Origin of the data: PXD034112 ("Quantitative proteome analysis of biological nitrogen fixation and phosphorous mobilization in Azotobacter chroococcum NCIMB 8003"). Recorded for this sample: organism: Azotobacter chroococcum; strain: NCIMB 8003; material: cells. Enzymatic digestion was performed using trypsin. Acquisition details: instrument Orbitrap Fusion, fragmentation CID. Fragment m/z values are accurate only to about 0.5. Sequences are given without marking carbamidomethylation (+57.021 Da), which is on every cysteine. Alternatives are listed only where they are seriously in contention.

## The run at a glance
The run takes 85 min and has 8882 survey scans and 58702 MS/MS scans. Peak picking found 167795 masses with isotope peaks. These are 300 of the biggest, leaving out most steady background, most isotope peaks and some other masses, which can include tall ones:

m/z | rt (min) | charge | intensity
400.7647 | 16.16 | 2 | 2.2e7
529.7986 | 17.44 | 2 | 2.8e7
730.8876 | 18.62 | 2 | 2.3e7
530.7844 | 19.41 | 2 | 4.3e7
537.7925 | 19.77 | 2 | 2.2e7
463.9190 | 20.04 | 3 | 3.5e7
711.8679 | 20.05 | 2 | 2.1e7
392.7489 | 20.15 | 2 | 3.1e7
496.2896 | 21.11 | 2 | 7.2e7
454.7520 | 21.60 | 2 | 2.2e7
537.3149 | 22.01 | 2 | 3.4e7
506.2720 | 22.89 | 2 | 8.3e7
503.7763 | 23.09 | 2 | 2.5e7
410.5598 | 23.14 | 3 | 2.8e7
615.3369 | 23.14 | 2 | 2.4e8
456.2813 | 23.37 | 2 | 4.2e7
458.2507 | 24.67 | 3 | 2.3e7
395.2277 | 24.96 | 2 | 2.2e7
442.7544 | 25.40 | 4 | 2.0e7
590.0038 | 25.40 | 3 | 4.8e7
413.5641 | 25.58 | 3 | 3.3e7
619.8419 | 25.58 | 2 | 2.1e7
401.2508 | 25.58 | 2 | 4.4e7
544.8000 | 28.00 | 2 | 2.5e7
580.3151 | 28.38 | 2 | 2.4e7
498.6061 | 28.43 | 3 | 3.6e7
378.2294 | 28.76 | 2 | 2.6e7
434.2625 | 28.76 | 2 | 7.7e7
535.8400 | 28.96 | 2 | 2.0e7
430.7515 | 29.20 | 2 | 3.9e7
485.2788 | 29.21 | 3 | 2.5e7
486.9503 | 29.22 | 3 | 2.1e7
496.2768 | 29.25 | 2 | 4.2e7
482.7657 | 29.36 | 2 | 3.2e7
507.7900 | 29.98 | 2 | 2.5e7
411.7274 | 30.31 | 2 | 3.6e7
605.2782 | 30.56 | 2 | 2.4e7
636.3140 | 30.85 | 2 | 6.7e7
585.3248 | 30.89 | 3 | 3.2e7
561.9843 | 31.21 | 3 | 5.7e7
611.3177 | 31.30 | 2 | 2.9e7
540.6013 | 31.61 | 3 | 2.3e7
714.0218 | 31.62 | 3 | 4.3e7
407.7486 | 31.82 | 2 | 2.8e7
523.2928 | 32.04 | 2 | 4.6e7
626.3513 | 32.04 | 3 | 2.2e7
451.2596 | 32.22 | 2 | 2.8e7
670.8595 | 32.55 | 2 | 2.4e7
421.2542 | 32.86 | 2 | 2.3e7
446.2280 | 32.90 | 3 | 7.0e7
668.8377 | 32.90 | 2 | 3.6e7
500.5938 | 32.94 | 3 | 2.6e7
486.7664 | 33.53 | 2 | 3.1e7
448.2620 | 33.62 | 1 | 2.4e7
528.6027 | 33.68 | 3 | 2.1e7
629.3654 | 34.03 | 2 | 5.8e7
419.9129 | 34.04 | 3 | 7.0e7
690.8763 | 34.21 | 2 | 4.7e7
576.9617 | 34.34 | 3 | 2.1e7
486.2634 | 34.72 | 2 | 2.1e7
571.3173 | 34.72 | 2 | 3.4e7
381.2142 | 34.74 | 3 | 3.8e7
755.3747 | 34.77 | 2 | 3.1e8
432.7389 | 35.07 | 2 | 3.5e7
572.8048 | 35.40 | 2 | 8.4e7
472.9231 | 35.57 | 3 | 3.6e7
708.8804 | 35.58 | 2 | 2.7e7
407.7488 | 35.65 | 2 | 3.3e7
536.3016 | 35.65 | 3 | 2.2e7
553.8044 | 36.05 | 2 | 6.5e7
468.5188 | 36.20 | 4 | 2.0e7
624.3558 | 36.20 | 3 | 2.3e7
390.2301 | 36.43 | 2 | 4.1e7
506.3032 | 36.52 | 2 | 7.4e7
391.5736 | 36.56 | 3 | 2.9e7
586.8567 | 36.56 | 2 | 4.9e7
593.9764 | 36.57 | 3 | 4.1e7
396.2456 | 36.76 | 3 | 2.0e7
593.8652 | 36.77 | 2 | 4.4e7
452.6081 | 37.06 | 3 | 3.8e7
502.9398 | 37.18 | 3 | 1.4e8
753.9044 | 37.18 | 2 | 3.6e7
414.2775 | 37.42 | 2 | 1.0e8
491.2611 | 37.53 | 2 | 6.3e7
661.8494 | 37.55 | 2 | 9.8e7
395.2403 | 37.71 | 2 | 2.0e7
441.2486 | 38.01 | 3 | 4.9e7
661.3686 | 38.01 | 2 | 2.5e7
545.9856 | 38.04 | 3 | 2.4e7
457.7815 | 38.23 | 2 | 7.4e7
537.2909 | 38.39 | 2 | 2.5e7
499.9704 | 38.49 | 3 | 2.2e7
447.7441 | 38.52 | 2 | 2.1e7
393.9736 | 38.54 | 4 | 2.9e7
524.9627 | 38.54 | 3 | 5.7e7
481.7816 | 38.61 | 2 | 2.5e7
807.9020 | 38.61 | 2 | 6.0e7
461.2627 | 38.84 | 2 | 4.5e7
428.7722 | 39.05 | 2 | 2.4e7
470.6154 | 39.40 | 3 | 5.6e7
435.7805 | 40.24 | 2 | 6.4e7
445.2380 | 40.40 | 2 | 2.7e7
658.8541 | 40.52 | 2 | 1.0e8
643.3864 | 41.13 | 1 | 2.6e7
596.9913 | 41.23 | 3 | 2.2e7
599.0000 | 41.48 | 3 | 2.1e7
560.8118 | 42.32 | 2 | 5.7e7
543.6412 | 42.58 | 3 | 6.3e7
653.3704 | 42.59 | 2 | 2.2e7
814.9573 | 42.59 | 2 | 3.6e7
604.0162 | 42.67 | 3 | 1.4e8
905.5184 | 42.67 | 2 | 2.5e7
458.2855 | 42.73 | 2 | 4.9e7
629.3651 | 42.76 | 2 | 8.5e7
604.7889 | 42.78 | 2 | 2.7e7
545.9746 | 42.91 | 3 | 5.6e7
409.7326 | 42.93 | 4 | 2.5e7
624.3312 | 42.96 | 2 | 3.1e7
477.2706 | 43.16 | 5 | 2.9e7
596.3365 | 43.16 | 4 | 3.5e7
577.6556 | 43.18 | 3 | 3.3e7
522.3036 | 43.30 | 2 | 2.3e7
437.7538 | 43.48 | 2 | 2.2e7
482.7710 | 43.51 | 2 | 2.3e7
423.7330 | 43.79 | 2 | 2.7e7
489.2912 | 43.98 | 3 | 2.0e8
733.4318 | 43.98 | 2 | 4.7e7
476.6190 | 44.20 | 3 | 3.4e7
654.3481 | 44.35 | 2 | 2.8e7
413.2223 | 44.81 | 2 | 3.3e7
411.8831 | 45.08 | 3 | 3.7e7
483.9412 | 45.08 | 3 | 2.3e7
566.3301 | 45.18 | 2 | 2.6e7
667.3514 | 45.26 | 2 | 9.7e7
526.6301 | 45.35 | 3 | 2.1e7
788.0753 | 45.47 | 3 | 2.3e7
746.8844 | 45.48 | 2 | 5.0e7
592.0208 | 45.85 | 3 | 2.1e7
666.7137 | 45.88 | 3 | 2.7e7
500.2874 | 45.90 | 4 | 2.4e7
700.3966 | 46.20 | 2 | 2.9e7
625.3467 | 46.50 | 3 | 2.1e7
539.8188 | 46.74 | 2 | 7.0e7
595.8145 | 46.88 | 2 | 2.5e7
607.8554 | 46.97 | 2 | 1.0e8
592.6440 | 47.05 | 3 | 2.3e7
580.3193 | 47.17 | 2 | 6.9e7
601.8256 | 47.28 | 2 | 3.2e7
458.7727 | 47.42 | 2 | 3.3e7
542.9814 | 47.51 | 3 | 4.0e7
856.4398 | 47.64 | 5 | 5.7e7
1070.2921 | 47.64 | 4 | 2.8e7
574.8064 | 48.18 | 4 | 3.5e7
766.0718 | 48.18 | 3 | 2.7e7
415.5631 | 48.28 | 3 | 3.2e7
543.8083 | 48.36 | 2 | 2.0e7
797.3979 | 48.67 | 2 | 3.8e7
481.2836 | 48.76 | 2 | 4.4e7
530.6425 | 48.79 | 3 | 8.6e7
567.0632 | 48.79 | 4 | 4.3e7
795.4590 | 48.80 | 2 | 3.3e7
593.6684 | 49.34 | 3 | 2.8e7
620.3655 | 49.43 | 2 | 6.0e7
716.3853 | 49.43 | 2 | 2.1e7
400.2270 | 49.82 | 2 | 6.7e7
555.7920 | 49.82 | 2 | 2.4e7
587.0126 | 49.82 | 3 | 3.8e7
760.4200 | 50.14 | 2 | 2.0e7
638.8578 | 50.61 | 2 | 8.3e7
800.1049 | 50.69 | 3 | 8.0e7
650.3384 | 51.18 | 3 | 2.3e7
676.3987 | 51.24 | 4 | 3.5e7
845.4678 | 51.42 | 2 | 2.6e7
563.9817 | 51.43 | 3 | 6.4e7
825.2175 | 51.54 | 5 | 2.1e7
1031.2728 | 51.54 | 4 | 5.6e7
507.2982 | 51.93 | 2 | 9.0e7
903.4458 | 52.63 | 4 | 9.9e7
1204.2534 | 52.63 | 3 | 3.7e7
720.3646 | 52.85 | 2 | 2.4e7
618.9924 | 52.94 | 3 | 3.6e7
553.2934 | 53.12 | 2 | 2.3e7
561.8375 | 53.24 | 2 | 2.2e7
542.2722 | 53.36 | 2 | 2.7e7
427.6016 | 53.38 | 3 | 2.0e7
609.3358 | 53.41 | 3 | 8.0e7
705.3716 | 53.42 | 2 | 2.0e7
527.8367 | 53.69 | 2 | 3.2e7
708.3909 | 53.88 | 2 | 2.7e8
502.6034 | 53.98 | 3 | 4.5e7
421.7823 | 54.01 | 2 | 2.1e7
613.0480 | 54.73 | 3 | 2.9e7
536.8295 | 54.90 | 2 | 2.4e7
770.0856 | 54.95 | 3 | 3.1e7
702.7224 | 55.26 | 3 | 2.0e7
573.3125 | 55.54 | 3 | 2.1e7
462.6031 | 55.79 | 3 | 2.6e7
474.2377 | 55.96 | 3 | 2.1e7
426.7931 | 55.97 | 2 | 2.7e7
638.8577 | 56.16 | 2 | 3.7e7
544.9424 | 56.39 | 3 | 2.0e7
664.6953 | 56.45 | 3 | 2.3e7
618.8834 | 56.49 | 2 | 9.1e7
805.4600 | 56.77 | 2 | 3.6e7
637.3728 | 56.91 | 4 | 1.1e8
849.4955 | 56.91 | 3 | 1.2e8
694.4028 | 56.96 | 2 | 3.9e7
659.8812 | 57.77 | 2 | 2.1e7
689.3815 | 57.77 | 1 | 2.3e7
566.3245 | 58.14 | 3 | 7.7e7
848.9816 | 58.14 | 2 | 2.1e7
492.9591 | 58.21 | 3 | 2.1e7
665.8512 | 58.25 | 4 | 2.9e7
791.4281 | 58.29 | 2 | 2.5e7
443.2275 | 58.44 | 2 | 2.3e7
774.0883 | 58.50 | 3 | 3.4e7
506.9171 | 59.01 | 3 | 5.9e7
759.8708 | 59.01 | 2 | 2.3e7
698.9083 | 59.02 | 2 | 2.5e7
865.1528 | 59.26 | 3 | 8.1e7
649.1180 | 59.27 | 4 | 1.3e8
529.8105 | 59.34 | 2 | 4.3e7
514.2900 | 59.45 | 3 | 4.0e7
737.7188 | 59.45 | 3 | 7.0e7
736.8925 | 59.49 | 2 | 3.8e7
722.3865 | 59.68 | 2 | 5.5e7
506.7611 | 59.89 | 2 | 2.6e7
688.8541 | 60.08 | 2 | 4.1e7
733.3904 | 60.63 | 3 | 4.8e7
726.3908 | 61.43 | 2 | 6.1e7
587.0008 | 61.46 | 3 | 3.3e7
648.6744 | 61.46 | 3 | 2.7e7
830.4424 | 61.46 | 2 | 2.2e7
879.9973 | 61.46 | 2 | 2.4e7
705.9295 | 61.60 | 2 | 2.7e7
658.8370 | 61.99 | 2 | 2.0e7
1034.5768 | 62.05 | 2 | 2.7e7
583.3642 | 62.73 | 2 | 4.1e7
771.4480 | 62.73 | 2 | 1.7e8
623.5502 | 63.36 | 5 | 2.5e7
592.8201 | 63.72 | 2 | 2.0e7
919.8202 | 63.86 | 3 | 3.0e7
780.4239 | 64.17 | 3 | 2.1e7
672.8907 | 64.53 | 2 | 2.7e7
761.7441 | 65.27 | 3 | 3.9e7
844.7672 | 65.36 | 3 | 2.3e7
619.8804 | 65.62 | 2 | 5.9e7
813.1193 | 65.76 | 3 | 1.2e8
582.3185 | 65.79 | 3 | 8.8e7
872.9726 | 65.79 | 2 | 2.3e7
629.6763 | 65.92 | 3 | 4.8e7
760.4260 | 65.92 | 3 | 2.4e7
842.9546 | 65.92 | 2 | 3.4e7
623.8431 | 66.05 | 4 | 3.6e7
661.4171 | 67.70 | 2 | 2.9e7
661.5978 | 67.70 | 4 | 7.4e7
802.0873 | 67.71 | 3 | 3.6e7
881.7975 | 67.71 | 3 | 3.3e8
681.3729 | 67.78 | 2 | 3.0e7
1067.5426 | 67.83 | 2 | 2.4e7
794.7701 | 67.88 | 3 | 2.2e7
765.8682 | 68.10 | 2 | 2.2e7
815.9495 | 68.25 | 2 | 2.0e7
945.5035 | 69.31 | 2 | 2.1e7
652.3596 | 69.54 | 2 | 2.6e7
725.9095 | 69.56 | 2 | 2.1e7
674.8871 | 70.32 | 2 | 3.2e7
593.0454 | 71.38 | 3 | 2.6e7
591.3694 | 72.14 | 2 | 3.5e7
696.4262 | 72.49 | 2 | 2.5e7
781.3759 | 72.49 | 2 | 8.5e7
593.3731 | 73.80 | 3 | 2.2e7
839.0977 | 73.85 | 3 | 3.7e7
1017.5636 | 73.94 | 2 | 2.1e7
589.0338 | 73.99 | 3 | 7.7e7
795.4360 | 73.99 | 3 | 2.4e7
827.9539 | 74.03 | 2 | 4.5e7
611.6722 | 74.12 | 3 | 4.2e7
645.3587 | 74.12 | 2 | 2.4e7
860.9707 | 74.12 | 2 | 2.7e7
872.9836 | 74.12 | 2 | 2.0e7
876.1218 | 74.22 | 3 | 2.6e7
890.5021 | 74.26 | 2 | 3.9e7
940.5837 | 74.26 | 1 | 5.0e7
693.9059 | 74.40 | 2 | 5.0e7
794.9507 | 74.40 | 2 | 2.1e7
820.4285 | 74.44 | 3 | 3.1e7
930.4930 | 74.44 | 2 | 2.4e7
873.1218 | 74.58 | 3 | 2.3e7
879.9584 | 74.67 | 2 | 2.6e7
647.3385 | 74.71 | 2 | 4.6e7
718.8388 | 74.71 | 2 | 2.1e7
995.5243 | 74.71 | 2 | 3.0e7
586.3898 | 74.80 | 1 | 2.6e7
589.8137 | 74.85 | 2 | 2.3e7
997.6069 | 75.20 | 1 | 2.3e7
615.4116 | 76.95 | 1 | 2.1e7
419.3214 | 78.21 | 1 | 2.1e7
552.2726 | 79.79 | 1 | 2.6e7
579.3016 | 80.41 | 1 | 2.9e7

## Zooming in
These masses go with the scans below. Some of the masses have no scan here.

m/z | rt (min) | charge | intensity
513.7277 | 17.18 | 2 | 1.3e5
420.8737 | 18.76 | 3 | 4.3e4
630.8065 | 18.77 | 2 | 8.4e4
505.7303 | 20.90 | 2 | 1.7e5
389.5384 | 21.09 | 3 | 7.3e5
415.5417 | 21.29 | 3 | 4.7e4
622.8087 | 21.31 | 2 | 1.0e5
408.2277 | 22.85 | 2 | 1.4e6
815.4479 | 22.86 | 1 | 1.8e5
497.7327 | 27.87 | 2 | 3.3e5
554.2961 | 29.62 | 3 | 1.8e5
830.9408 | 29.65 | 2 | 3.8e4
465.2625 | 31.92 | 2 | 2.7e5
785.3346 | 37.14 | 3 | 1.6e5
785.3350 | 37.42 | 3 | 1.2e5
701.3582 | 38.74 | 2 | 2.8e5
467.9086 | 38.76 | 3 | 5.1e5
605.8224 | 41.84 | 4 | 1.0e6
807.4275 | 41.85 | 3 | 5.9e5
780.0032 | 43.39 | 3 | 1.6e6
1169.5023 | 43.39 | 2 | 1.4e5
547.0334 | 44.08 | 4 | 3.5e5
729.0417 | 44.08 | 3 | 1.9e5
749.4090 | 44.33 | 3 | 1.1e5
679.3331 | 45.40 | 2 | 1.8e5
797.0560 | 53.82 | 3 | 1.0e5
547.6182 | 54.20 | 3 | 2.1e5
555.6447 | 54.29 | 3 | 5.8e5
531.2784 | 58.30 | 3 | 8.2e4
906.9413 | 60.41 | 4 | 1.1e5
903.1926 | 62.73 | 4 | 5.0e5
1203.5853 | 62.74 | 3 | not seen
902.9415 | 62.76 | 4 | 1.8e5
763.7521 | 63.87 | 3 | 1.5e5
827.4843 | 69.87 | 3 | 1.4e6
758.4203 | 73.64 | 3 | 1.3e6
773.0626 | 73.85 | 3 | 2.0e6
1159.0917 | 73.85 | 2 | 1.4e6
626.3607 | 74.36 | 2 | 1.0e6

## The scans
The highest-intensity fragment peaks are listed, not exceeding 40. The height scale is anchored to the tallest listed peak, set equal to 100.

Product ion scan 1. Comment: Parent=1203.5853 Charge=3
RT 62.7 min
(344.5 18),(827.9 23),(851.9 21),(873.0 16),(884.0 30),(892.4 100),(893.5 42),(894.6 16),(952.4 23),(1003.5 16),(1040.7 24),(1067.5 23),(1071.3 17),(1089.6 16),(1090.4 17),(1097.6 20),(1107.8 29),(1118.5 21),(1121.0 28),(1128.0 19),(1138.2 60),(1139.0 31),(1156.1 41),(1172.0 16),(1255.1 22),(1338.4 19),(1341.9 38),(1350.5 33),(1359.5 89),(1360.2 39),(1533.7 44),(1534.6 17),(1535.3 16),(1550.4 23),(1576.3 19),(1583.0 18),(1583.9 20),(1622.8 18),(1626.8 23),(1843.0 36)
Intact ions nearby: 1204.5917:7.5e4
Peaks accounted for: {"892.4": "y8", "1843.0": "y16", "1341.9": "y24++", "1533.7": "y27++ +CSH", "1040.7": "b10", "1097.6": "b11 +G", "884.0": "b17++", "1138.2": "b21++", "1359.5": "b25++", "1550.4": "b29++", "1003.5": "y9-NH3", "1121.0": "y20-H2O++", "1622.8": "b30-H2O++", "1350.5": "b13 or b25-H2O++", "893.5": "y8 isotope"}
Candidate: GAALMVCSHLGRPTEGEYSEENSLQPVADYLSK (prob. 90%)

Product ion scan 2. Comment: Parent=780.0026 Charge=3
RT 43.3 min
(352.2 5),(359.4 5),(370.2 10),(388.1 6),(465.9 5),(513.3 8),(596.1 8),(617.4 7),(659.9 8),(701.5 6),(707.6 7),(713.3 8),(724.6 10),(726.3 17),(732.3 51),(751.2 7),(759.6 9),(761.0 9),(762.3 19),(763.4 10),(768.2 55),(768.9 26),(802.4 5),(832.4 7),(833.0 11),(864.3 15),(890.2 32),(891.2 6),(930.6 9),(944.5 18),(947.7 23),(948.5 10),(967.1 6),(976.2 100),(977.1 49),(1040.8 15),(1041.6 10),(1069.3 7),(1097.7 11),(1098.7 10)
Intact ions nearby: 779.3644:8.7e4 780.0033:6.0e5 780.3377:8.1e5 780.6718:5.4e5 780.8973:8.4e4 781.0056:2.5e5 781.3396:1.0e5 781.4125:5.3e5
Peaks accounted for: {"513.3": "y4", "701.5": "y6 +GM", "802.4": "y7 +T", "930.6": "y8 +Q", "465.9": "y8++", "596.1": "y10++ +FI", "659.9": "y11++ +Q", "724.6": "y12++ +E", "768.2": "y13++ +S", "832.4": "y14++ +E", "890.2": "y15++ +D", "947.7": "y16++ +D", "976.2": "y17++ +G", "1040.8": "y18++ +E", "1069.3": "y19++ +G", "713.3": "y19+++", "1097.7": "y20++ +G", "732.3": "y20+++", "761.0": "y21+++ +S", "388.1": "b5", "768.9": "b15++", "967.1": "y17-H2O++", "370.2": "b5-H2O"}
Candidate: GSGGEGDDESEQFIQTGMHSNR (prob. 99%)

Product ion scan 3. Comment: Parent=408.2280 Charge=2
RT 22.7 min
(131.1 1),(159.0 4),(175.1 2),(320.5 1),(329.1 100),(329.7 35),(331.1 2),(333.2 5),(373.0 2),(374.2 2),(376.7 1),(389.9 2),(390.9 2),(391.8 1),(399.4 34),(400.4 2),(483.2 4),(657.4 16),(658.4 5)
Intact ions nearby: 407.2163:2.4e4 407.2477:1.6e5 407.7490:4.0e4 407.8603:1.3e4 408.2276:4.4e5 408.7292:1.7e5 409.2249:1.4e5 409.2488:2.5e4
Peaks accounted for: {"175.1": "y1 +R", "333.2": "y3 +GT", "657.4": "y6 +PNL", "329.1": "y6++", "373.0": "y7++ +S", "159.0": "b2 +AS", "483.2": "b5 +PNL", "131.1": "a2", "399.4": "precursor-H2O++", "658.4": "y6 isotope"}
Candidate: ASPNLGTR (prob. 98%)

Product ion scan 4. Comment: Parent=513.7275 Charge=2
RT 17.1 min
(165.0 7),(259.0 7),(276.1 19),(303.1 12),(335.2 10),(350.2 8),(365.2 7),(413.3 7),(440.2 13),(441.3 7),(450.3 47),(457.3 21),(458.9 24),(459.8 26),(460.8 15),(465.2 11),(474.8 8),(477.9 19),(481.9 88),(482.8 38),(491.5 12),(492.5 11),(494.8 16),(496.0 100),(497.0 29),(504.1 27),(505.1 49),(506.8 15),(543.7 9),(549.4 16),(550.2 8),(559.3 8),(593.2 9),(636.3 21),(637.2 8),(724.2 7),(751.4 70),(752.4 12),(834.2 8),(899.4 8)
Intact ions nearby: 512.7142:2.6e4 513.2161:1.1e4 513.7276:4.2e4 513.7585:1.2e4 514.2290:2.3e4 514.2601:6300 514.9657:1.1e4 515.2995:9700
Peaks accounted for: {"303.1": "y2 +QR", "450.3": "y3 +M[+15.9949]", "549.4": "y4 +V", "636.3": "y5 +S", "751.4": "y6 +D", "440.2": "y7++ +Q", "276.1": "b2 +M[+15.9949]Q", "477.9": "b4 +DS", "724.2": "b6 +VM[+15.9949]", "259.0": "b2-NH3", "559.3": "b5-H2O", "834.2": "b7-H2O", "505.1": "precursor-H2O++", "550.2": "y4 isotope", "637.2": "y5 isotope", "752.4": "y6 isotope"}
Candidate: M[+15.9949]QDSVM[+15.9949]QR (prob. 99%)

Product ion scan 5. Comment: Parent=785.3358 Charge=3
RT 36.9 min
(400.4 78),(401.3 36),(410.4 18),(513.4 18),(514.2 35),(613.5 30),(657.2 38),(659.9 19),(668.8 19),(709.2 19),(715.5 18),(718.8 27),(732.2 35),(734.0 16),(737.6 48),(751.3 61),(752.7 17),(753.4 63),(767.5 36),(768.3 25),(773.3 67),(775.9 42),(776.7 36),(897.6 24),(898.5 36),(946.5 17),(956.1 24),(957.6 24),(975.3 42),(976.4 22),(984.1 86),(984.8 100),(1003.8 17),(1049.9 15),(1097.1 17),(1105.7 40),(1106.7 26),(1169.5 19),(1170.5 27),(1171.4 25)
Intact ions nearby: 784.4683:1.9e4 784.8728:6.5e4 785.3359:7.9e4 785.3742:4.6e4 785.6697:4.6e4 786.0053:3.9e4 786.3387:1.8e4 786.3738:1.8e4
Against scan 2, the neutral mass is about 16.00 Da heavier. Shared peaks include scan 2's y4. Moved by the same mass, divided by the ion's charge: scan 2's y8 to 946.5, y12++ to 732.2, y13++ to 775.9, y17++ to 984.1, y20++ to 1105.7.
Peaks accounted for: {"513.4": "y4", "946.5": "y8", "732.2": "y12++", "775.9": "y13++ +S", "984.1": "y17++", "1105.7": "y20++ +GGE", "737.6": "y20+++", "657.2": "b8-H2O"}
Candidate: GSGGEGDDESEQFIQTGM[+15.9949]HSNR (prob. 90%)

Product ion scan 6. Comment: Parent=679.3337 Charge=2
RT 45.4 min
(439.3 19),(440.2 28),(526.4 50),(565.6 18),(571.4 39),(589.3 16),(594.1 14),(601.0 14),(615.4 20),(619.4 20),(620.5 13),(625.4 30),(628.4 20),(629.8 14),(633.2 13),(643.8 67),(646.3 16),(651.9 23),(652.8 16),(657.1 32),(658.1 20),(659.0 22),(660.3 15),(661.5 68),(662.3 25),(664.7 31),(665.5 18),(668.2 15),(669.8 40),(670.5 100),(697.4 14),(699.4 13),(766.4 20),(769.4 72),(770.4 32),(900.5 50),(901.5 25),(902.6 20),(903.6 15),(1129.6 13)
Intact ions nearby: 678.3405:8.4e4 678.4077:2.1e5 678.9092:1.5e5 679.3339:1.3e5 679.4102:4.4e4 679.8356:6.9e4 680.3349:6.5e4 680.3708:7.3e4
Peaks accounted for: {"439.3": "y3 +YTR", "526.4": "y4 +S", "625.4": "y5 +V", "769.4": "y7 +GS", "900.5": "y8 +M", "571.4": "y10++ +LQ", "589.3": "b5", "646.3": "b6 +G", "440.2": "b4-H2O", "628.4": "b6-H2O", "670.5": "precursor-H2O++", "770.4": "y7 isotope"}
Candidate: ESLQMGSVSYTR (prob. 99%)

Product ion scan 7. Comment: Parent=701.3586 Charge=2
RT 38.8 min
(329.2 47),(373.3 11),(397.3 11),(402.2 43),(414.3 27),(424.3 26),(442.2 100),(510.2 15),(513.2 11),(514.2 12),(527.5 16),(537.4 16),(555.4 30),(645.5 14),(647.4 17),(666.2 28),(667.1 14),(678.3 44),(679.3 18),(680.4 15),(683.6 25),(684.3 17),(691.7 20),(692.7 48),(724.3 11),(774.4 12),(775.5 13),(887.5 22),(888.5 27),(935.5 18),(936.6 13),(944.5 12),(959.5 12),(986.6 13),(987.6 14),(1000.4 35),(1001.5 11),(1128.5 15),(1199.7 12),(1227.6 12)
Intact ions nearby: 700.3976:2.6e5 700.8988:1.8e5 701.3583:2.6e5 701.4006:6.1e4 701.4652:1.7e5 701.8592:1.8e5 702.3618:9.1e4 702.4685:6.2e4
Peaks accounted for: {"402.2": "y4", "678.3": "y6 +FE", "935.5": "y8 +QE", "724.3": "b5", "1000.4": "b7 +FE", "1128.5": "b9 +AG", "1227.6": "b10 +V", "537.4": "y9-H2O++", "692.7": "precursor-H2O++", "679.3": "y6 isotope", "936.6": "y8 isotope", "1001.5": "b7 isotope"}
Candidate: YFRQEFEAGVR (prob. 99%)

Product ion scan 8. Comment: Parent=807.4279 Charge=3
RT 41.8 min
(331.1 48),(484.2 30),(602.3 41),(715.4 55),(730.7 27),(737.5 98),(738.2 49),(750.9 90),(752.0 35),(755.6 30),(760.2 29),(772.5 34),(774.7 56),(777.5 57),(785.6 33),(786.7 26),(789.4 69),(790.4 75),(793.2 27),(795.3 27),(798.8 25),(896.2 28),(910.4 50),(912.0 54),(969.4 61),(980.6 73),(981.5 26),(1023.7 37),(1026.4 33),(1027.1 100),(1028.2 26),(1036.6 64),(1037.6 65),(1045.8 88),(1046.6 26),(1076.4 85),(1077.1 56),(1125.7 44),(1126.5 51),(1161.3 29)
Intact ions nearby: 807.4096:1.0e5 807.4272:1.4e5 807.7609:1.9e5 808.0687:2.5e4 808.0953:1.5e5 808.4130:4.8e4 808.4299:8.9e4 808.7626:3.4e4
Peaks accounted for: {"331.1": "y3 +PSK", "602.3": "y6 +GTI", "715.4": "y7 +L", "969.4": "y18++", "1026.4": "y19++ +D", "1076.4": "y20++ +V", "1125.7": "y21++ +V", "750.9": "y21+++", "1161.3": "y22++ +A", "774.7": "y22+++", "484.2": "b5", "755.6": "b7 +DR", "910.4": "b17++", "1045.8": "b20++ +GTI"}
Candidate: VAVVDDRPQVGGNCTHLGTIPSK (prob. 90%)

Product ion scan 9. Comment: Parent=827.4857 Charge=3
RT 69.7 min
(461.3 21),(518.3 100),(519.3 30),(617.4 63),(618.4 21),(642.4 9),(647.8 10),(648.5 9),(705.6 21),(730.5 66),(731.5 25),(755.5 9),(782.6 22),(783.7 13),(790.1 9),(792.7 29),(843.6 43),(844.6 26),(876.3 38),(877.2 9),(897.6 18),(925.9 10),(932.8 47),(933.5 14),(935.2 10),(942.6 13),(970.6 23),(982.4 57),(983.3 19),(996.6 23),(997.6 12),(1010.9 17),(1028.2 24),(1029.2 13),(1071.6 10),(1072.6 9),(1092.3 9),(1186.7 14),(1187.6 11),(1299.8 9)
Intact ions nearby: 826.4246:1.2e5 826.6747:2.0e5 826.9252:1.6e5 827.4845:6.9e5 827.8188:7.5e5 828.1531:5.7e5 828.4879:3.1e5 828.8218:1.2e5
Peaks accounted for: {"461.3": "y4", "518.3": "y5 +G", "617.4": "y6 +V", "730.5": "y7 +L", "843.6": "y8 +I", "942.6": "y9 +V", "1071.6": "y10 +E", "1186.7": "y11 +D", "1299.8": "y12 +I", "792.7": "y15++ +VGK", "935.2": "y18++ +GID", "970.6": "y19++ +A", "1028.2": "y20++ +D", "1092.3": "y21++ +K", "790.1": "y23+++ +AL", "782.6": "b8", "996.6": "b10 +DV", "876.3": "b17++", "932.8": "b18++ +L", "982.4": "b19++ +V", "1010.9": "b20++ +G", "647.8": "y19+++ or b13++", "705.6": "b14++ or y13-H2O++", "897.6": "b9 or y17-H2O++", "519.3": "y5 isotope", "618.4": "y6 isotope", "731.5": "y7 isotope", "783.7": "b8 isotope", "844.6": "y8 isotope", "997.6": "b10 isotope", "1187.6": "y11 isotope"}
Candidate: IALKDAGIDVGKIDEVILVGGQTR (prob. 99%)

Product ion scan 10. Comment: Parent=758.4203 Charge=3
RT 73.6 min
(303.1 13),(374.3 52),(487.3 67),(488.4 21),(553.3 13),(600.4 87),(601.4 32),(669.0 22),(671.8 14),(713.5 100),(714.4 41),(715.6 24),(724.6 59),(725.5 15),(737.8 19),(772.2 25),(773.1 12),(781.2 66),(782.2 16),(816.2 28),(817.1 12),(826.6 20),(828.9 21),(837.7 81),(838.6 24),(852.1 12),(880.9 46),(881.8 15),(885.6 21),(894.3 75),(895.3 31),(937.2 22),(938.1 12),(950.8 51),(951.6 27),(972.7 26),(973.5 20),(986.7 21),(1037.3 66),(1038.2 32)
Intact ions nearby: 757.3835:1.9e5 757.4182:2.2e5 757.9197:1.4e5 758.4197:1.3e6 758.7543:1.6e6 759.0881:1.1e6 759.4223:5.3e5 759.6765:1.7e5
Peaks accounted for: {"303.1": "y2 +QR", "374.3": "y3 +A", "487.3": "y4 +L", "600.4": "y5 +L", "713.5": "y6 +L", "826.6": "y7 +I", "671.8": "y12++", "816.2": "y15++ +SAM", "880.9": "y16++ +E", "937.2": "y17++ +L", "972.7": "y18++ +A", "1037.3": "y19++ +E", "724.6": "b14++", "781.2": "b15++ +I", "837.7": "b16++ +L", "894.3": "b17++ +L", "950.8": "b18++ +L", "488.4": "y4 isotope", "601.4": "y5 isotope", "714.4": "y6 isotope"}
Candidate: SIEALESAMSGDKQILLLAQR (prob. 99%)

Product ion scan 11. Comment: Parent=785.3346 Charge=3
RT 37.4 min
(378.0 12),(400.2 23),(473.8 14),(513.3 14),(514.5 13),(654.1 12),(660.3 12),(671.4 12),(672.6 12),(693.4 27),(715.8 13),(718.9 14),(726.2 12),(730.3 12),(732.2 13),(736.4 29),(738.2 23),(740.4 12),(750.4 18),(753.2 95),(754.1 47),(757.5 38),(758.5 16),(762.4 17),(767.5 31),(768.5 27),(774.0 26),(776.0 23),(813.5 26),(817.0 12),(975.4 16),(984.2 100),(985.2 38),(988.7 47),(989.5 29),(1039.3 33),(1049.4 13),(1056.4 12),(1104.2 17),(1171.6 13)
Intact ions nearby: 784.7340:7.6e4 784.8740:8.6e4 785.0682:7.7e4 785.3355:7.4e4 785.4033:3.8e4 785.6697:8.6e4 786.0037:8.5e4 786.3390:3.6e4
Same precursor as scan 5. Shared peaks include scan 5's y4, y12++, y13++ and y17++.
Peaks accounted for: {"513.3": "y4", "660.3": "y5 +M[+15.9949]", "473.8": "y8++ +QTG", "732.2": "y12++", "776.0": "y13++ +S", "984.2": "y17++"}
Candidate: GSGGEGDDESEQFIQTGM[+15.9949]HSNR (prob. 90%)

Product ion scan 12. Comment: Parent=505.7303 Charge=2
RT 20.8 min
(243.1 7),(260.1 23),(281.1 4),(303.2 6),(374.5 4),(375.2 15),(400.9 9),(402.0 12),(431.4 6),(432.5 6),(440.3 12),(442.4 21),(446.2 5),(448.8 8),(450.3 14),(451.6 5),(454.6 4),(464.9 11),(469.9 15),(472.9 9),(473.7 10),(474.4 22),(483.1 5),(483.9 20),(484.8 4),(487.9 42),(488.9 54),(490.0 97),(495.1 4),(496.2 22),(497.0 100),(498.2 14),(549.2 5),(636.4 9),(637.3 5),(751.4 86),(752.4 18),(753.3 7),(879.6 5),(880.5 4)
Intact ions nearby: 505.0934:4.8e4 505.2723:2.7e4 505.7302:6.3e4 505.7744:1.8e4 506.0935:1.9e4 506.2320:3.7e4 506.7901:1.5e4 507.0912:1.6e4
Against scan 4, this peptide measures about 15.99 Da lighter. The peaks in common include that scan's y2, y3, y4, y5, y6 and y7++. Moved by the same mass: scan 4's b2 to 260.1.
Peaks accounted for: {"303.2": "y2 +QR", "450.3": "y3 +M[+15.9949]", "549.2": "y4 +V", "636.4": "y5 +S", "751.4": "y6 +D", "879.6": "y7 +Q", "440.3": "y7++", "260.1": "b2 +MQ", "375.2": "b3 +D", "243.1": "b2-NH3", "497.0": "precursor-H2O++", "637.3": "y5 isotope", "752.4": "y6 isotope"}
Candidate: MQDSVM[+15.9949]QR (prob. 99%)

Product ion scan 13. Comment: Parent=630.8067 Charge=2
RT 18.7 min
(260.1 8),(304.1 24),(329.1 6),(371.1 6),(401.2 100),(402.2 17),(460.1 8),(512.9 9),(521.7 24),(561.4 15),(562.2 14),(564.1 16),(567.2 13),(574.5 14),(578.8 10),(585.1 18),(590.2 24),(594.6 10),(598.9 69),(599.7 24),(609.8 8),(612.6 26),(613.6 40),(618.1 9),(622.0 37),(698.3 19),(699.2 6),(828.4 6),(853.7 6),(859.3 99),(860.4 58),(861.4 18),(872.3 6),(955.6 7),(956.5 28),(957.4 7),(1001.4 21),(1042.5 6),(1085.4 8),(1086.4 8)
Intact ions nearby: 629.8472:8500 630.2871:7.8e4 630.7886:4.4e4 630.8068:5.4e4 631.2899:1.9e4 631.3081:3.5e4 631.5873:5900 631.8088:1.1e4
Peaks accounted for: {"260.1": "y2 +LK", "460.1": "y4 +AE", "561.4": "y5 +T", "698.3": "y6 +H", "955.6": "y8 +EQ", "1042.5": "y9 +S", "521.7": "y9++", "401.2": "b7++", "872.3": "b8 +A", "1001.4": "b9 +E", "371.1": "y3-H2O", "512.9": "y9-H2O++", "622.0": "precursor-H2O++", "699.2": "y6 isotope"}
Candidate: M[+15.9949]ASEQHTAELK (prob. 99%)

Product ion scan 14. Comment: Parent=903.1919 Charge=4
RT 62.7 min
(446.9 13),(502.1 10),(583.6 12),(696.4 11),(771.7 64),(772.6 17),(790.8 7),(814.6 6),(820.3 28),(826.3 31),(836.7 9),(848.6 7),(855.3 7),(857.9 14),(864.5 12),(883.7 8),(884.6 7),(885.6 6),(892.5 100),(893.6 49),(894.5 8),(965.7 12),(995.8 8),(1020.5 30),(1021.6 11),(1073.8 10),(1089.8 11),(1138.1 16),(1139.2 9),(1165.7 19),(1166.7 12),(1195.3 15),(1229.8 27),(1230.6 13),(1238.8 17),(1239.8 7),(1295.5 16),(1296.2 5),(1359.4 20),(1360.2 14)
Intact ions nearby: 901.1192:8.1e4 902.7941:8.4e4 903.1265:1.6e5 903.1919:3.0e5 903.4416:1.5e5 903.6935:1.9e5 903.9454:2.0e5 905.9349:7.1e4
Peaks accounted for: {"696.4": "y6", "892.5": "y8 +PV", "446.9": "y8++", "1020.5": "y9 +Q", "965.7": "b18++", "1073.8": "b20++ +SE", "1138.1": "b21++ +E", "1195.3": "b22++ +N", "1238.8": "b23++ +S", "826.3": "b23+++", "1295.5": "b24++ +L", "1359.4": "b25++ +Q", "995.8": "b28+++ +PVA", "1229.8": "b23-H2O++", "893.6": "y8 isotope", "1021.6": "y9 isotope"}
Candidate: GAALMVCSHLGRPTEGEYSEENSLQPVADYLSK at M+1 (prob. 65%); alternatively GAALMVCSHLGRPTEGEYSEEN[+0.9840]SLQPVADYLSK (prob. 20%)
Deamidation and a 13C precursor both add about 1 Da.

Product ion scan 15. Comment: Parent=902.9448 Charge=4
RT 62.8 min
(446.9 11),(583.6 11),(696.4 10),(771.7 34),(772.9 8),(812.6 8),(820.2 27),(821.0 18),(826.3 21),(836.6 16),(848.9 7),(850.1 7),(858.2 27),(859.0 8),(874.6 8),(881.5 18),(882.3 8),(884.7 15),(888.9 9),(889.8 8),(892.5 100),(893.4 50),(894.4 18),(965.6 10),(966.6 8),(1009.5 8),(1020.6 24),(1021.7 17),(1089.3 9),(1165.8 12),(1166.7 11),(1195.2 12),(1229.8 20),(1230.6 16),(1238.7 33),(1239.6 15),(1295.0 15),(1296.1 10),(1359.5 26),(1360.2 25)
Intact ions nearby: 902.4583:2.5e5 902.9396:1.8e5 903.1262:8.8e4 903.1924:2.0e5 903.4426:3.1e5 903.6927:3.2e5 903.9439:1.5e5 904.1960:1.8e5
Peaks accounted for: {"696.4": "y6", "892.5": "y8 +PV", "446.9": "y8++", "1020.6": "y9 +Q", "965.6": "b18++", "1195.2": "b22++", "1238.7": "b23++ +S", "826.3": "b23+++", "1295.0": "b24++ +L", "1359.5": "b25++ +Q", "1229.8": "b23-H2O++", "893.4": "y8 isotope", "1021.7": "y9 isotope"}
Candidate: GAALMVCSHLGRPTEGEYSEENSLQPVADYLSK (prob. 60%)

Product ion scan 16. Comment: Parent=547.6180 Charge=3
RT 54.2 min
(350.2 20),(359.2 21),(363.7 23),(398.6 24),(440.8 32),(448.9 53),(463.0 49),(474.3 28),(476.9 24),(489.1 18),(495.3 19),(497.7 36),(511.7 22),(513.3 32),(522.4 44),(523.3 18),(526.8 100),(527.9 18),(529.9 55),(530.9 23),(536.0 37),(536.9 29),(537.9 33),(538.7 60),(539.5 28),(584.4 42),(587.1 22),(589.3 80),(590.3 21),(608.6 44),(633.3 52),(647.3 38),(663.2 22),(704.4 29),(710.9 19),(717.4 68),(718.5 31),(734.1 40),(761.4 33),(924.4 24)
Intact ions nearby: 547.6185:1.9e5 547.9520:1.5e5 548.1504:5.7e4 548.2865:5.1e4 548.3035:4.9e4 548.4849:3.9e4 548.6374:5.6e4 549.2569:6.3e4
Peaks accounted for: {"474.3": "y3 +WLR", "589.3": "y4 +D", "717.4": "y5 +Q", "359.2": "y5++", "440.8": "y6++ +Y", "497.7": "y8++ +GG", "647.3": "b5", "704.4": "b6 +G", "761.4": "b7 +G", "924.4": "b8 +Y", "463.0": "b8++", "526.8": "b9++ +Q", "584.4": "b10++ +D", "734.1": "b12++ +WL", "590.3": "y4 isotope", "718.5": "y5 isotope"}
Candidate: VREYVGGYQDWLR (prob. 99%)

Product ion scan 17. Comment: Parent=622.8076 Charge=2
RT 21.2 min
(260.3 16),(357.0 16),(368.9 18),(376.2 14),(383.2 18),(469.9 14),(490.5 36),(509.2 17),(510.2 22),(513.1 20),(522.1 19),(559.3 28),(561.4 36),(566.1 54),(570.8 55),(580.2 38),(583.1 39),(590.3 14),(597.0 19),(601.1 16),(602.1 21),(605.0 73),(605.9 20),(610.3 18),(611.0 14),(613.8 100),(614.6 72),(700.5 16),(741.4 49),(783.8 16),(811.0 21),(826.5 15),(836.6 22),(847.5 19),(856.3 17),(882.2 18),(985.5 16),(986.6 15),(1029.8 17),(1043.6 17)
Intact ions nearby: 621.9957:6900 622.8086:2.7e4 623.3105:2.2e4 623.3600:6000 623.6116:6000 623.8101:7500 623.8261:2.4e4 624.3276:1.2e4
Relative to scan 13, this peptide measures about 16.00 Da lighter. Shared peaks include that scan's y2, y5 and y9++. Shifted by that mass: that scan's b8 to 856.3, b9 to 985.5.
Peaks accounted for: {"260.3": "y2 +LK", "561.4": "y5 +TAE", "826.5": "y7 +QH", "522.1": "y9++ +SE", "856.3": "b8", "985.5": "b9 +E", "613.8": "precursor-H2O++"}
Candidate: MASEQHTAELK (prob. 90%)

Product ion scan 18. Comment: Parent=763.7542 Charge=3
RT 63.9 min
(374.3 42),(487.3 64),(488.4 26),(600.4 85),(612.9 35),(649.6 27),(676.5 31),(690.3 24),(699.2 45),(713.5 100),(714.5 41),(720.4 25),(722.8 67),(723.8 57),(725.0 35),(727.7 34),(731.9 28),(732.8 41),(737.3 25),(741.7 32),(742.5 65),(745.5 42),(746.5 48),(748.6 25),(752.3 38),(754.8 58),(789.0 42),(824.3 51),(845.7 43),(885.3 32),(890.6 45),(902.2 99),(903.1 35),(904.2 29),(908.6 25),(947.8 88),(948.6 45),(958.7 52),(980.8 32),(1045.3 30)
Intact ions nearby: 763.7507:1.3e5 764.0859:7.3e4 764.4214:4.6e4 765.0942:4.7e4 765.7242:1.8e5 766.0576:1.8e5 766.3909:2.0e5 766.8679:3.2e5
Against scan 10, this peptide measures about 16.00 Da heavier. Recurring here: scan 10's y3, y4, y5 and y6. Moved by the same mass, divided by the ion's charge: that scan's b14++ to 732.8, b15++ to 789.0, b16++ to 845.7, b17++ to 902.2, b18++ to 958.7.
Peaks accounted for: {"374.3": "y3 +AQR", "487.3": "y4 +L", "600.4": "y5 +L", "713.5": "y6 +L", "824.3": "y15++", "980.8": "y18++ +ALE", "1045.3": "y19++ +E", "732.8": "b14++", "789.0": "b15++ +I", "845.7": "b16++ +L", "902.2": "b17++ +L", "958.7": "b18++ +L", "488.4": "y4 isotope", "714.5": "y6 isotope"}
Candidate: SIEALESAM[+15.9949]SGDKQILLLAQR (prob. 90%)

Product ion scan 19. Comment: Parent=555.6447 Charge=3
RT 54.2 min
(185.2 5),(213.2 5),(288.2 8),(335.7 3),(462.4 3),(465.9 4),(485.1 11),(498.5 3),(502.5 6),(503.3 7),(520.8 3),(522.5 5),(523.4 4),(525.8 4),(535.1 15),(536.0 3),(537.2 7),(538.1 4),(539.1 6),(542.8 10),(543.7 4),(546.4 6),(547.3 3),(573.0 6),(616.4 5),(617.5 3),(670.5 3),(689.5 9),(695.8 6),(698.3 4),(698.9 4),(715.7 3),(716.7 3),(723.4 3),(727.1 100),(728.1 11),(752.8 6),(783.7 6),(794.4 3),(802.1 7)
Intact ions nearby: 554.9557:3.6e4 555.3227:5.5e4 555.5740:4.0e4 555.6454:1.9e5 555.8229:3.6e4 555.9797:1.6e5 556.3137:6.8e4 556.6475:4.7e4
Peaks accounted for: {"288.2": "y2 +LR", "670.5": "y6", "535.1": "y9++ +ERI", "727.1": "y13++", "485.1": "y13+++", "213.2": "b2 +VL", "498.5": "b9++", "185.2": "a2", "689.5": "b13++ or y12-H2O++"}
Candidate: VLGPDDERIPAVDLR (prob. 99%)

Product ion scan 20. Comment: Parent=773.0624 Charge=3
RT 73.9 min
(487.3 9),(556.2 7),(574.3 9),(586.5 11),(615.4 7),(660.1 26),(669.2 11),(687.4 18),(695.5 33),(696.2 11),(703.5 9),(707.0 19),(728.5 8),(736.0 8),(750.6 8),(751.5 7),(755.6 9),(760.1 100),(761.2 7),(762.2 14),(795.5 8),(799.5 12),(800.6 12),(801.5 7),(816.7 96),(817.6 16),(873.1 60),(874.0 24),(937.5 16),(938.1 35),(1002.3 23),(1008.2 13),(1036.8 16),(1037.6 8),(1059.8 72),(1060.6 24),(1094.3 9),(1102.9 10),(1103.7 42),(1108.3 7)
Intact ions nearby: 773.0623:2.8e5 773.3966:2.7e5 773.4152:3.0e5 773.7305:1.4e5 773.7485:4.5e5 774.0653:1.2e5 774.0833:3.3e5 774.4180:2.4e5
Peaks accounted for: {"487.3": "y4", "615.4": "y5 +Q", "728.5": "y6 +I", "799.5": "y7 +A", "1102.9": "y20++", "703.5": "b13++", "760.1": "b14++ +L", "1036.8": "b19++", "795.5": "y14++ or b15++"}
Candidate: LAQDANDDEAAYQLAIQQLAR (prob. 90%)

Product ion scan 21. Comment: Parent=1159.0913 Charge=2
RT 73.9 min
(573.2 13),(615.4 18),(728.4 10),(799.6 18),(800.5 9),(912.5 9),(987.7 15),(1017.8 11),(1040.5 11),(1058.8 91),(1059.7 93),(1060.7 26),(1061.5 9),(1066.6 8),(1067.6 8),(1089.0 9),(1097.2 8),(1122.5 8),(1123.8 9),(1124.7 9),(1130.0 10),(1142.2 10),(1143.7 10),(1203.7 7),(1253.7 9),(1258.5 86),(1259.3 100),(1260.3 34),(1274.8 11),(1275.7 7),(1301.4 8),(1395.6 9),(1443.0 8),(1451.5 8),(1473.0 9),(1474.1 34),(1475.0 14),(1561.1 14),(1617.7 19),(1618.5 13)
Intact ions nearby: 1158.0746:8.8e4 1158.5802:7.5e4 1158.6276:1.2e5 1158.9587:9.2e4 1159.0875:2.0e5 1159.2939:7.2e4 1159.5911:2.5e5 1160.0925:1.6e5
Peaks accounted for: {"615.4": "y5", "799.6": "y7 +AI", "912.5": "y8 +L", "1203.7": "y10 +YQ", "1274.8": "y11 +A", "728.4": "y6 or b7", "800.5": "y7 isotope", "1275.7": "y11 isotope"}
Candidate: LAQDANDDEAAYQLAIQQLAR (prob. 90%)

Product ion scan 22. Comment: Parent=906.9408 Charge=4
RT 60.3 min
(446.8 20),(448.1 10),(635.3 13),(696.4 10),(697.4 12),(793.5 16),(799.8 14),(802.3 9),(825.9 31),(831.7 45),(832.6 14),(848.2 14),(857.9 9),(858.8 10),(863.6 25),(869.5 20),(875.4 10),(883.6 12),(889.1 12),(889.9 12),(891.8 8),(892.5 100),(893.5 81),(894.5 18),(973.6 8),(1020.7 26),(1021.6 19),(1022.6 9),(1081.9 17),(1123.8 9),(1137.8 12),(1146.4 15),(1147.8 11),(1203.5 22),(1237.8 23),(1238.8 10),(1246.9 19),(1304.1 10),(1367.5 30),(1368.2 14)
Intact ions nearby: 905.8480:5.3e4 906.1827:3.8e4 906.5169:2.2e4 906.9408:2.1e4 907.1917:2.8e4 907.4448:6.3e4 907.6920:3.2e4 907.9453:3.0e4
Compared with scan 1, this peptide measures about 16.00 Da heavier. The peaks in common include that scan's y8. Shifted by that mass, divided by the ion's charge: that scan's b17++ to 891.8, b21++ to 1146.4, b25++ to 1367.5.
Peaks accounted for: {"696.4": "y6", "892.5": "y8 +PV", "446.8": "y8++", "1020.7": "y9 +Q", "635.3": "b12++", "891.8": "b17++", "973.6": "b18++ +Y", "1081.9": "b20++ +SE", "1146.4": "b21++ +E", "1246.9": "b23++ +NS", "831.7": "b23+++", "1367.5": "b25++ +LQ", "875.4": "y8-NH3", "1203.5": "b22++ or y11-NH3", "1021.6": "y9 isotope"}
Candidate: GAALM[+15.9949]VCSHLGRPTEGEYSEENSLQPVADYLSK (prob. 90%)

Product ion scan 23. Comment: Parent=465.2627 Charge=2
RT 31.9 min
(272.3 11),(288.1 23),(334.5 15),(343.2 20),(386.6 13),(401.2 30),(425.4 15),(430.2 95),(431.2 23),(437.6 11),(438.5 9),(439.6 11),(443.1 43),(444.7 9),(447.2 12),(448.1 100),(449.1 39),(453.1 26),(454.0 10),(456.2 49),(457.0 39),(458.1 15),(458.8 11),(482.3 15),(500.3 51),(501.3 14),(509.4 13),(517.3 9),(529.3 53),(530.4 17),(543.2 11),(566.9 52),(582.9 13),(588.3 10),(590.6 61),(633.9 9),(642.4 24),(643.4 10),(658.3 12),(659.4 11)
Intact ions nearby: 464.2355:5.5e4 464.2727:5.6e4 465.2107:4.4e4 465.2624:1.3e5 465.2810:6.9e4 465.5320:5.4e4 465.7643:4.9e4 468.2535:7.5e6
Peaks accounted for: {"272.3": "y2 +PR", "343.2": "y3 +A", "430.2": "y4 +S", "529.3": "y5 +V", "642.4": "y6 +L", "288.1": "b3 +TGE", "401.2": "b4 +L", "500.3": "b5 +V", "658.3": "b7 +SA", "482.3": "b5-H2O", "456.2": "precursor-H2O++", "431.2": "y4 isotope", "501.3": "b5 isotope", "530.4": "y5 isotope", "643.4": "y6 isotope"}
Candidate: TGELVSAPR (prob. 99%)

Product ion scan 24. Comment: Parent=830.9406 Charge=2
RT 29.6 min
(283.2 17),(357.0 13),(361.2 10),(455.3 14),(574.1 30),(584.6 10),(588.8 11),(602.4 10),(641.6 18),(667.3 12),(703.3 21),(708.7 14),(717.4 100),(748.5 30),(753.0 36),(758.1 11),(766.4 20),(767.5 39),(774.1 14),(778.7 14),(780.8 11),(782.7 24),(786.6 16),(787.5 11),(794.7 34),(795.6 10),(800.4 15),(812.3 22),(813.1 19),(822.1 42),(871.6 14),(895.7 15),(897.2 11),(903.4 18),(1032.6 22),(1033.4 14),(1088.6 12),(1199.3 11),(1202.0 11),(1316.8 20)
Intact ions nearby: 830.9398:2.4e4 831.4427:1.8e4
Peaks accounted for: {"574.1": "y5", "895.7": "y8 +HIA", "1032.6": "y9 +H", "753.0": "y14++", "766.4": "b8", "903.4": "b9 +H", "1316.8": "b13", "748.5": "b8-H2O", "822.1": "precursor-H2O++", "1033.4": "y9 isotope"}
Candidate: GVSQSLGHHIANDAVR (prob. 90%)

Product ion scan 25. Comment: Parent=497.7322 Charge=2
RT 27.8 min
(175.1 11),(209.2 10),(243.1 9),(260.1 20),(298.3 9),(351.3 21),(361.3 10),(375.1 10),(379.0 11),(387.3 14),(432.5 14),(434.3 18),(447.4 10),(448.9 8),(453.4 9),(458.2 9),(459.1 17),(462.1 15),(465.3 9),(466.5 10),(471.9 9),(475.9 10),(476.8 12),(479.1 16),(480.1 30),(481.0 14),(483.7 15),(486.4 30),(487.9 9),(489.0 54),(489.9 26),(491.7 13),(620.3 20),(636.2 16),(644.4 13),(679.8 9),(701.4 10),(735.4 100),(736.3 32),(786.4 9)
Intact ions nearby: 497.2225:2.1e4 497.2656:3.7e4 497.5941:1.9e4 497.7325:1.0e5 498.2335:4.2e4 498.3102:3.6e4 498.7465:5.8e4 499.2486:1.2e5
Against scan 12, this peptide measures about 16.00 Da lighter. Recurring here: scan 12's b2 and b3. Moved by the same mass: scan 12's y3 to 434.3, y5 to 620.3, y6 to 735.4.
Peaks accounted for: {"175.1": "y1 +R", "434.3": "y3 +MQ", "620.3": "y5 +SV", "735.4": "y6 +D", "260.1": "b2 +MQ", "375.1": "b3 +D", "462.1": "b4 +S", "243.1": "b2-NH3", "489.0": "precursor-H2O++", "736.3": "y6 isotope"}
Candidate: MQDSVMQR (prob. 99%)

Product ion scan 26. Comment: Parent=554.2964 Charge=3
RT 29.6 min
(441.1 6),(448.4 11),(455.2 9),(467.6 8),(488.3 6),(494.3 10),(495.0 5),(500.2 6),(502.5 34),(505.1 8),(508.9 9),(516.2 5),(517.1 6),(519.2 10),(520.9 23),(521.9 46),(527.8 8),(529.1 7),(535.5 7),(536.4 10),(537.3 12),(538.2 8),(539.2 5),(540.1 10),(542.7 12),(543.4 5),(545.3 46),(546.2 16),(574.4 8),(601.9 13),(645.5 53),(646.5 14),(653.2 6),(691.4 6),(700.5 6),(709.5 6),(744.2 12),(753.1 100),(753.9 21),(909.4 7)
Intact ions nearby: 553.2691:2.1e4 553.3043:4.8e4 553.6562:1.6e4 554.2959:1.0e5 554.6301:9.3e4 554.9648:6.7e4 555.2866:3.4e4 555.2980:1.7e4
Peaks accounted for: {"574.4": "y5", "448.4": "y8++ +HIA", "517.1": "y9++ +H", "545.3": "y10++ +G", "709.5": "y13++ +QSL", "753.1": "y14++ +S", "502.5": "y14+++", "508.9": "b10++", "645.5": "y12++ or y6", "744.2": "b15++ or y14-H2O++"}
Candidate: GVSQSLGHHIANDAVR (prob. 99%)

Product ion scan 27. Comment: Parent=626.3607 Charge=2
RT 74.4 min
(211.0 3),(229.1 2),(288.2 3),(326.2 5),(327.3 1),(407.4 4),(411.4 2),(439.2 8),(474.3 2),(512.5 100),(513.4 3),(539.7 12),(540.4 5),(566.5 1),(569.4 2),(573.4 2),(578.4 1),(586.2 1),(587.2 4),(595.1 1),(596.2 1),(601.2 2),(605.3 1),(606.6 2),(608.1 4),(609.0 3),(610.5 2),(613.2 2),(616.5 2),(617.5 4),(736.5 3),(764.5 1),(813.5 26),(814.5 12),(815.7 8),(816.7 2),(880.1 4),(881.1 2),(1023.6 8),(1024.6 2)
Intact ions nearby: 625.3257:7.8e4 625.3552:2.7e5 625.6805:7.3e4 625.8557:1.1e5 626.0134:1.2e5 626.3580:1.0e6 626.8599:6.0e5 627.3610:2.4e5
Peaks accounted for: {"288.2": "y2 +LR", "587.2": "y5 +IAD", "813.5": "y7 +PE", "407.4": "y7++", "1023.6": "y9 +PL", "512.5": "y9++", "326.2": "b3 +DLP", "439.2": "b4 +L", "569.4": "y5-H2O", "211.0": "b2-H2O", "411.4": "a4", "617.5": "precursor-H2O++", "814.5": "y7 isotope", "1024.6": "y9 isotope"}
Candidate: DLPLPEIADLR (prob. 99%)

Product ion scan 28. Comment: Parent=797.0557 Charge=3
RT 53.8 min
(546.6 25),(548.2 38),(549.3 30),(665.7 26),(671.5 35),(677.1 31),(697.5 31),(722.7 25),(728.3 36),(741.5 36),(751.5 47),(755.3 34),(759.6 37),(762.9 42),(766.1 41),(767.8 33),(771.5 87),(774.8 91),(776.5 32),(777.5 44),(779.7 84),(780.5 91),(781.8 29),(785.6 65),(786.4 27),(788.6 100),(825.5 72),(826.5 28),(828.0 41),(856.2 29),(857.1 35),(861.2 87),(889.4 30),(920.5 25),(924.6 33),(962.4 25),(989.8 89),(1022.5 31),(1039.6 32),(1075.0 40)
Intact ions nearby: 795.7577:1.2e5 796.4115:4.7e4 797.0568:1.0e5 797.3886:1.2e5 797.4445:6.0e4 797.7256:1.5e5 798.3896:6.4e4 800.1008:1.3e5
Peaks accounted for: no ion series assigned
Candidate: not identified

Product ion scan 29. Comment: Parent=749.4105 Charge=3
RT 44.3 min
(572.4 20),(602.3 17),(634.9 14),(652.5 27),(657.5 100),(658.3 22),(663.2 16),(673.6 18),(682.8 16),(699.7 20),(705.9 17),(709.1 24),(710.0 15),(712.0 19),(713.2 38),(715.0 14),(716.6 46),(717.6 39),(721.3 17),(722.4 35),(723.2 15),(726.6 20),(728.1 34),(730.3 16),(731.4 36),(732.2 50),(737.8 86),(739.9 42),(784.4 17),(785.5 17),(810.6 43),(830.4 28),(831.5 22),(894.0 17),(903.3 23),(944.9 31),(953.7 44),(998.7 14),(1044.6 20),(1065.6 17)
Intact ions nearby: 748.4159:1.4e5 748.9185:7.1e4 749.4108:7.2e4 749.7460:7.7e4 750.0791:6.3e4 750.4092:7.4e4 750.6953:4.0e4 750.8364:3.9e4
Peaks accounted for: {"572.4": "y6", "716.6": "y8 +GS", "830.4": "y9 +N", "1044.6": "y11 +TL", "810.6": "y16++", "903.3": "y18++ +GK", "953.7": "y19++ +T", "1065.6": "b10", "652.5": "b12++ +HT", "709.1": "b13++ +L", "785.5": "b15-H2O++"}
Candidate: NPETGKPELVHTLNGSGLAVGR (prob. 90%)

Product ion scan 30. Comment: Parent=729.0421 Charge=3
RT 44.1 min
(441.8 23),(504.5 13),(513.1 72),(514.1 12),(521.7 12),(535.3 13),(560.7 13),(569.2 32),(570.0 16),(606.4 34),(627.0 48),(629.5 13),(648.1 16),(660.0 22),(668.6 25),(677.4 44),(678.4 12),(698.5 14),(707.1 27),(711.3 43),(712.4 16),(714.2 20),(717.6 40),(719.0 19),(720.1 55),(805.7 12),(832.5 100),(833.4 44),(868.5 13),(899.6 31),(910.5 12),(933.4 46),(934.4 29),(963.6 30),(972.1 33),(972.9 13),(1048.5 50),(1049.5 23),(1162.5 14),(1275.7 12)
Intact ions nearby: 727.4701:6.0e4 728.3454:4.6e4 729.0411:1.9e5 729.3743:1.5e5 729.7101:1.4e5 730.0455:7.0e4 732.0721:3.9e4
Peaks accounted for: {"535.3": "y5", "606.4": "y6 +A", "832.5": "y8 +PE", "933.4": "y9 +T", "1048.5": "y10 +D", "1275.7": "y12 +NL", "707.1": "y13++ +H", "963.6": "y18++", "910.5": "b8", "513.1": "b9++ +N", "569.2": "b10++ +L", "627.0": "b11++ +D", "677.4": "b12++ +T", "629.5": "y12-H2O++", "668.6": "b12-H2O++", "899.6": "y17++ or b16++", "833.4": "y8 isotope", "934.4": "y9 isotope", "1049.5": "y10 isotope"}
Candidate: CVKGINTHNLDTPEAFAAAR (prob. 99%)

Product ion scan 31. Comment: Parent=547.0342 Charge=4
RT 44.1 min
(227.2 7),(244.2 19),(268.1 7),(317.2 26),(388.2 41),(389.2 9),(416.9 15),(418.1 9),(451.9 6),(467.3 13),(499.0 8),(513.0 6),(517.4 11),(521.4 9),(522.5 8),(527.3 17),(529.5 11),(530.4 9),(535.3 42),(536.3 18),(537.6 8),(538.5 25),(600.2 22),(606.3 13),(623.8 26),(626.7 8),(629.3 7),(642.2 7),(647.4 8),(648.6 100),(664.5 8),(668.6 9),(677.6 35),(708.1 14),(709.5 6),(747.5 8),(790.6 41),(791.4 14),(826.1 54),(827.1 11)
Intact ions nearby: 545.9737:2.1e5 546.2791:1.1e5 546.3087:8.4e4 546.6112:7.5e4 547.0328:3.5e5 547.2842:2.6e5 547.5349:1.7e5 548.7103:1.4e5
Same neutral mass as scan 30, at another charge and at about the same time. The peaks in common include scan 30's b9++, b11++, b12++, y5 and y6.
Peaks accounted for: {"317.2": "y3 +AAR", "535.3": "y5 +FA", "268.1": "y5++", "606.3": "y6 +A", "416.9": "y8++ +PE", "467.3": "y9++ +T", "513.0": "b9++", "626.7": "b11++ +LD", "677.6": "b12++ +T", "790.6": "b14++ +PE", "527.3": "b14+++", "826.1": "b15++ +A", "623.8": "b17+++ +FA", "647.4": "b18+++ +A", "629.3": "y12-H2O++", "388.2": "y4 or b3", "600.2": "y17+++ or b16+++", "536.3": "y5 isotope"}
Candidate: CVKGINTHNLDTPEAFAAAR (prob. 99%)

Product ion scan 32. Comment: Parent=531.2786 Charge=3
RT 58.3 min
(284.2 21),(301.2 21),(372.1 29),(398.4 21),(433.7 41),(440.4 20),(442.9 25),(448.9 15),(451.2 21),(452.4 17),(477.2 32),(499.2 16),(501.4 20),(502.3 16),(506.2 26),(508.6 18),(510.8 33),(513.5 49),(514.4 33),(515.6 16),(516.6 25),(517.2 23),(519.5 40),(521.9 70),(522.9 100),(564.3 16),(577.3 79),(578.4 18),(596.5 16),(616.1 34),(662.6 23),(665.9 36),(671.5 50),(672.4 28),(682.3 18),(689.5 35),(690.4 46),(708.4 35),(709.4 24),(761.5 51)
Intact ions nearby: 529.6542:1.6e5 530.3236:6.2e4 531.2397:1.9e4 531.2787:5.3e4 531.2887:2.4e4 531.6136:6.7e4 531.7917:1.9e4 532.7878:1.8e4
Peaks accounted for: {"577.3": "y5", "708.4": "y6 +M", "442.9": "b9++", "508.6": "b10++ +M", "665.9": "b13++ +DTV", "398.4": "b8-H2O++", "578.4": "y5 isotope"}
Candidate: TEIPLSATAMDTVSR (prob. 90%)

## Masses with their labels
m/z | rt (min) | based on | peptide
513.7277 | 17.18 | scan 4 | M[+15.9949]QDSVM[+15.9949]QR
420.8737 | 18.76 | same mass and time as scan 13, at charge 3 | M[+15.9949]ASEQHTAELK
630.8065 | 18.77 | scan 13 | M[+15.9949]ASEQHTAELK
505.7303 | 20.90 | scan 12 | MQDSVM[+15.9949]QR
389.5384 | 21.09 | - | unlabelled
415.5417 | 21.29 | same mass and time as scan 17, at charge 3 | MASEQHTAELK
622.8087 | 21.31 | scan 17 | MASEQHTAELK
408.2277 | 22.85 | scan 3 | ASPNLGTR
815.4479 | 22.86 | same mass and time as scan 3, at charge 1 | ASPNLGTR
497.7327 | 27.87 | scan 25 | MQDSVMQR
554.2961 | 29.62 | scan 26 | GVSQSLGHHIANDAVR
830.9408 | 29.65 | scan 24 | GVSQSLGHHIANDAVR
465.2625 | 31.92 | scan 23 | TGELVSAPR
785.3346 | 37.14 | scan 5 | GSGGEGDDESEQFIQTGM[+15.9949]HSNR
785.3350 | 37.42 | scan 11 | GSGGEGDDESEQFIQTGM[+15.9949]HSNR
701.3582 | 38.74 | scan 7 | YFRQEFEAGVR
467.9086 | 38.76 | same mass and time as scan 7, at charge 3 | YFRQEFEAGVR
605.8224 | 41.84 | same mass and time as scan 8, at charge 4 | VAVVDDRPQVGGNCTHLGTIPSK
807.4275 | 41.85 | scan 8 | VAVVDDRPQVGGNCTHLGTIPSK
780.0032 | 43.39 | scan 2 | GSGGEGDDESEQFIQTGMHSNR
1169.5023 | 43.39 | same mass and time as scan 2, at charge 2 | GSGGEGDDESEQFIQTGMHSNR
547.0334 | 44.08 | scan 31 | CVKGINTHNLDTPEAFAAAR
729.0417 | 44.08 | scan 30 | CVKGINTHNLDTPEAFAAAR
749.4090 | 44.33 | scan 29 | NPETGKPELVHTLNGSGLAVGR
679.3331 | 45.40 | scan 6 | ESLQMGSVSYTR
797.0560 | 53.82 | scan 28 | unlabelled
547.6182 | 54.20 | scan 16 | VREYVGGYQDWLR
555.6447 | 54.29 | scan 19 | VLGPDDERIPAVDLR
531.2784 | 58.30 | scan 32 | TEIPLSATAMDTVSR
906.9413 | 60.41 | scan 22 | GAALM[+15.9949]VCSHLGRPTEGEYSEENSLQPVADYLSK
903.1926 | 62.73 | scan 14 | GAALMVCSHLGRPTEGEYSEENSLQPVADYLSK at M+1 (uncertain)
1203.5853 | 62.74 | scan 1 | GAALMVCSHLGRPTEGEYSEENSLQPVADYLSK
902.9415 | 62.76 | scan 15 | GAALMVCSHLGRPTEGEYSEENSLQPVADYLSK (uncertain)
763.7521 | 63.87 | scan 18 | SIEALESAM[+15.9949]SGDKQILLLAQR
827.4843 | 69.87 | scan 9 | IALKDAGIDVGKIDEVILVGGQTR
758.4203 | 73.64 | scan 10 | SIEALESAMSGDKQILLLAQR
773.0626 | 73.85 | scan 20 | LAQDANDDEAAYQLAIQQLAR
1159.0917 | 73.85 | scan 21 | LAQDANDDEAAYQLAIQQLAR
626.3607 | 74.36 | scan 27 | DLPLPEIADLR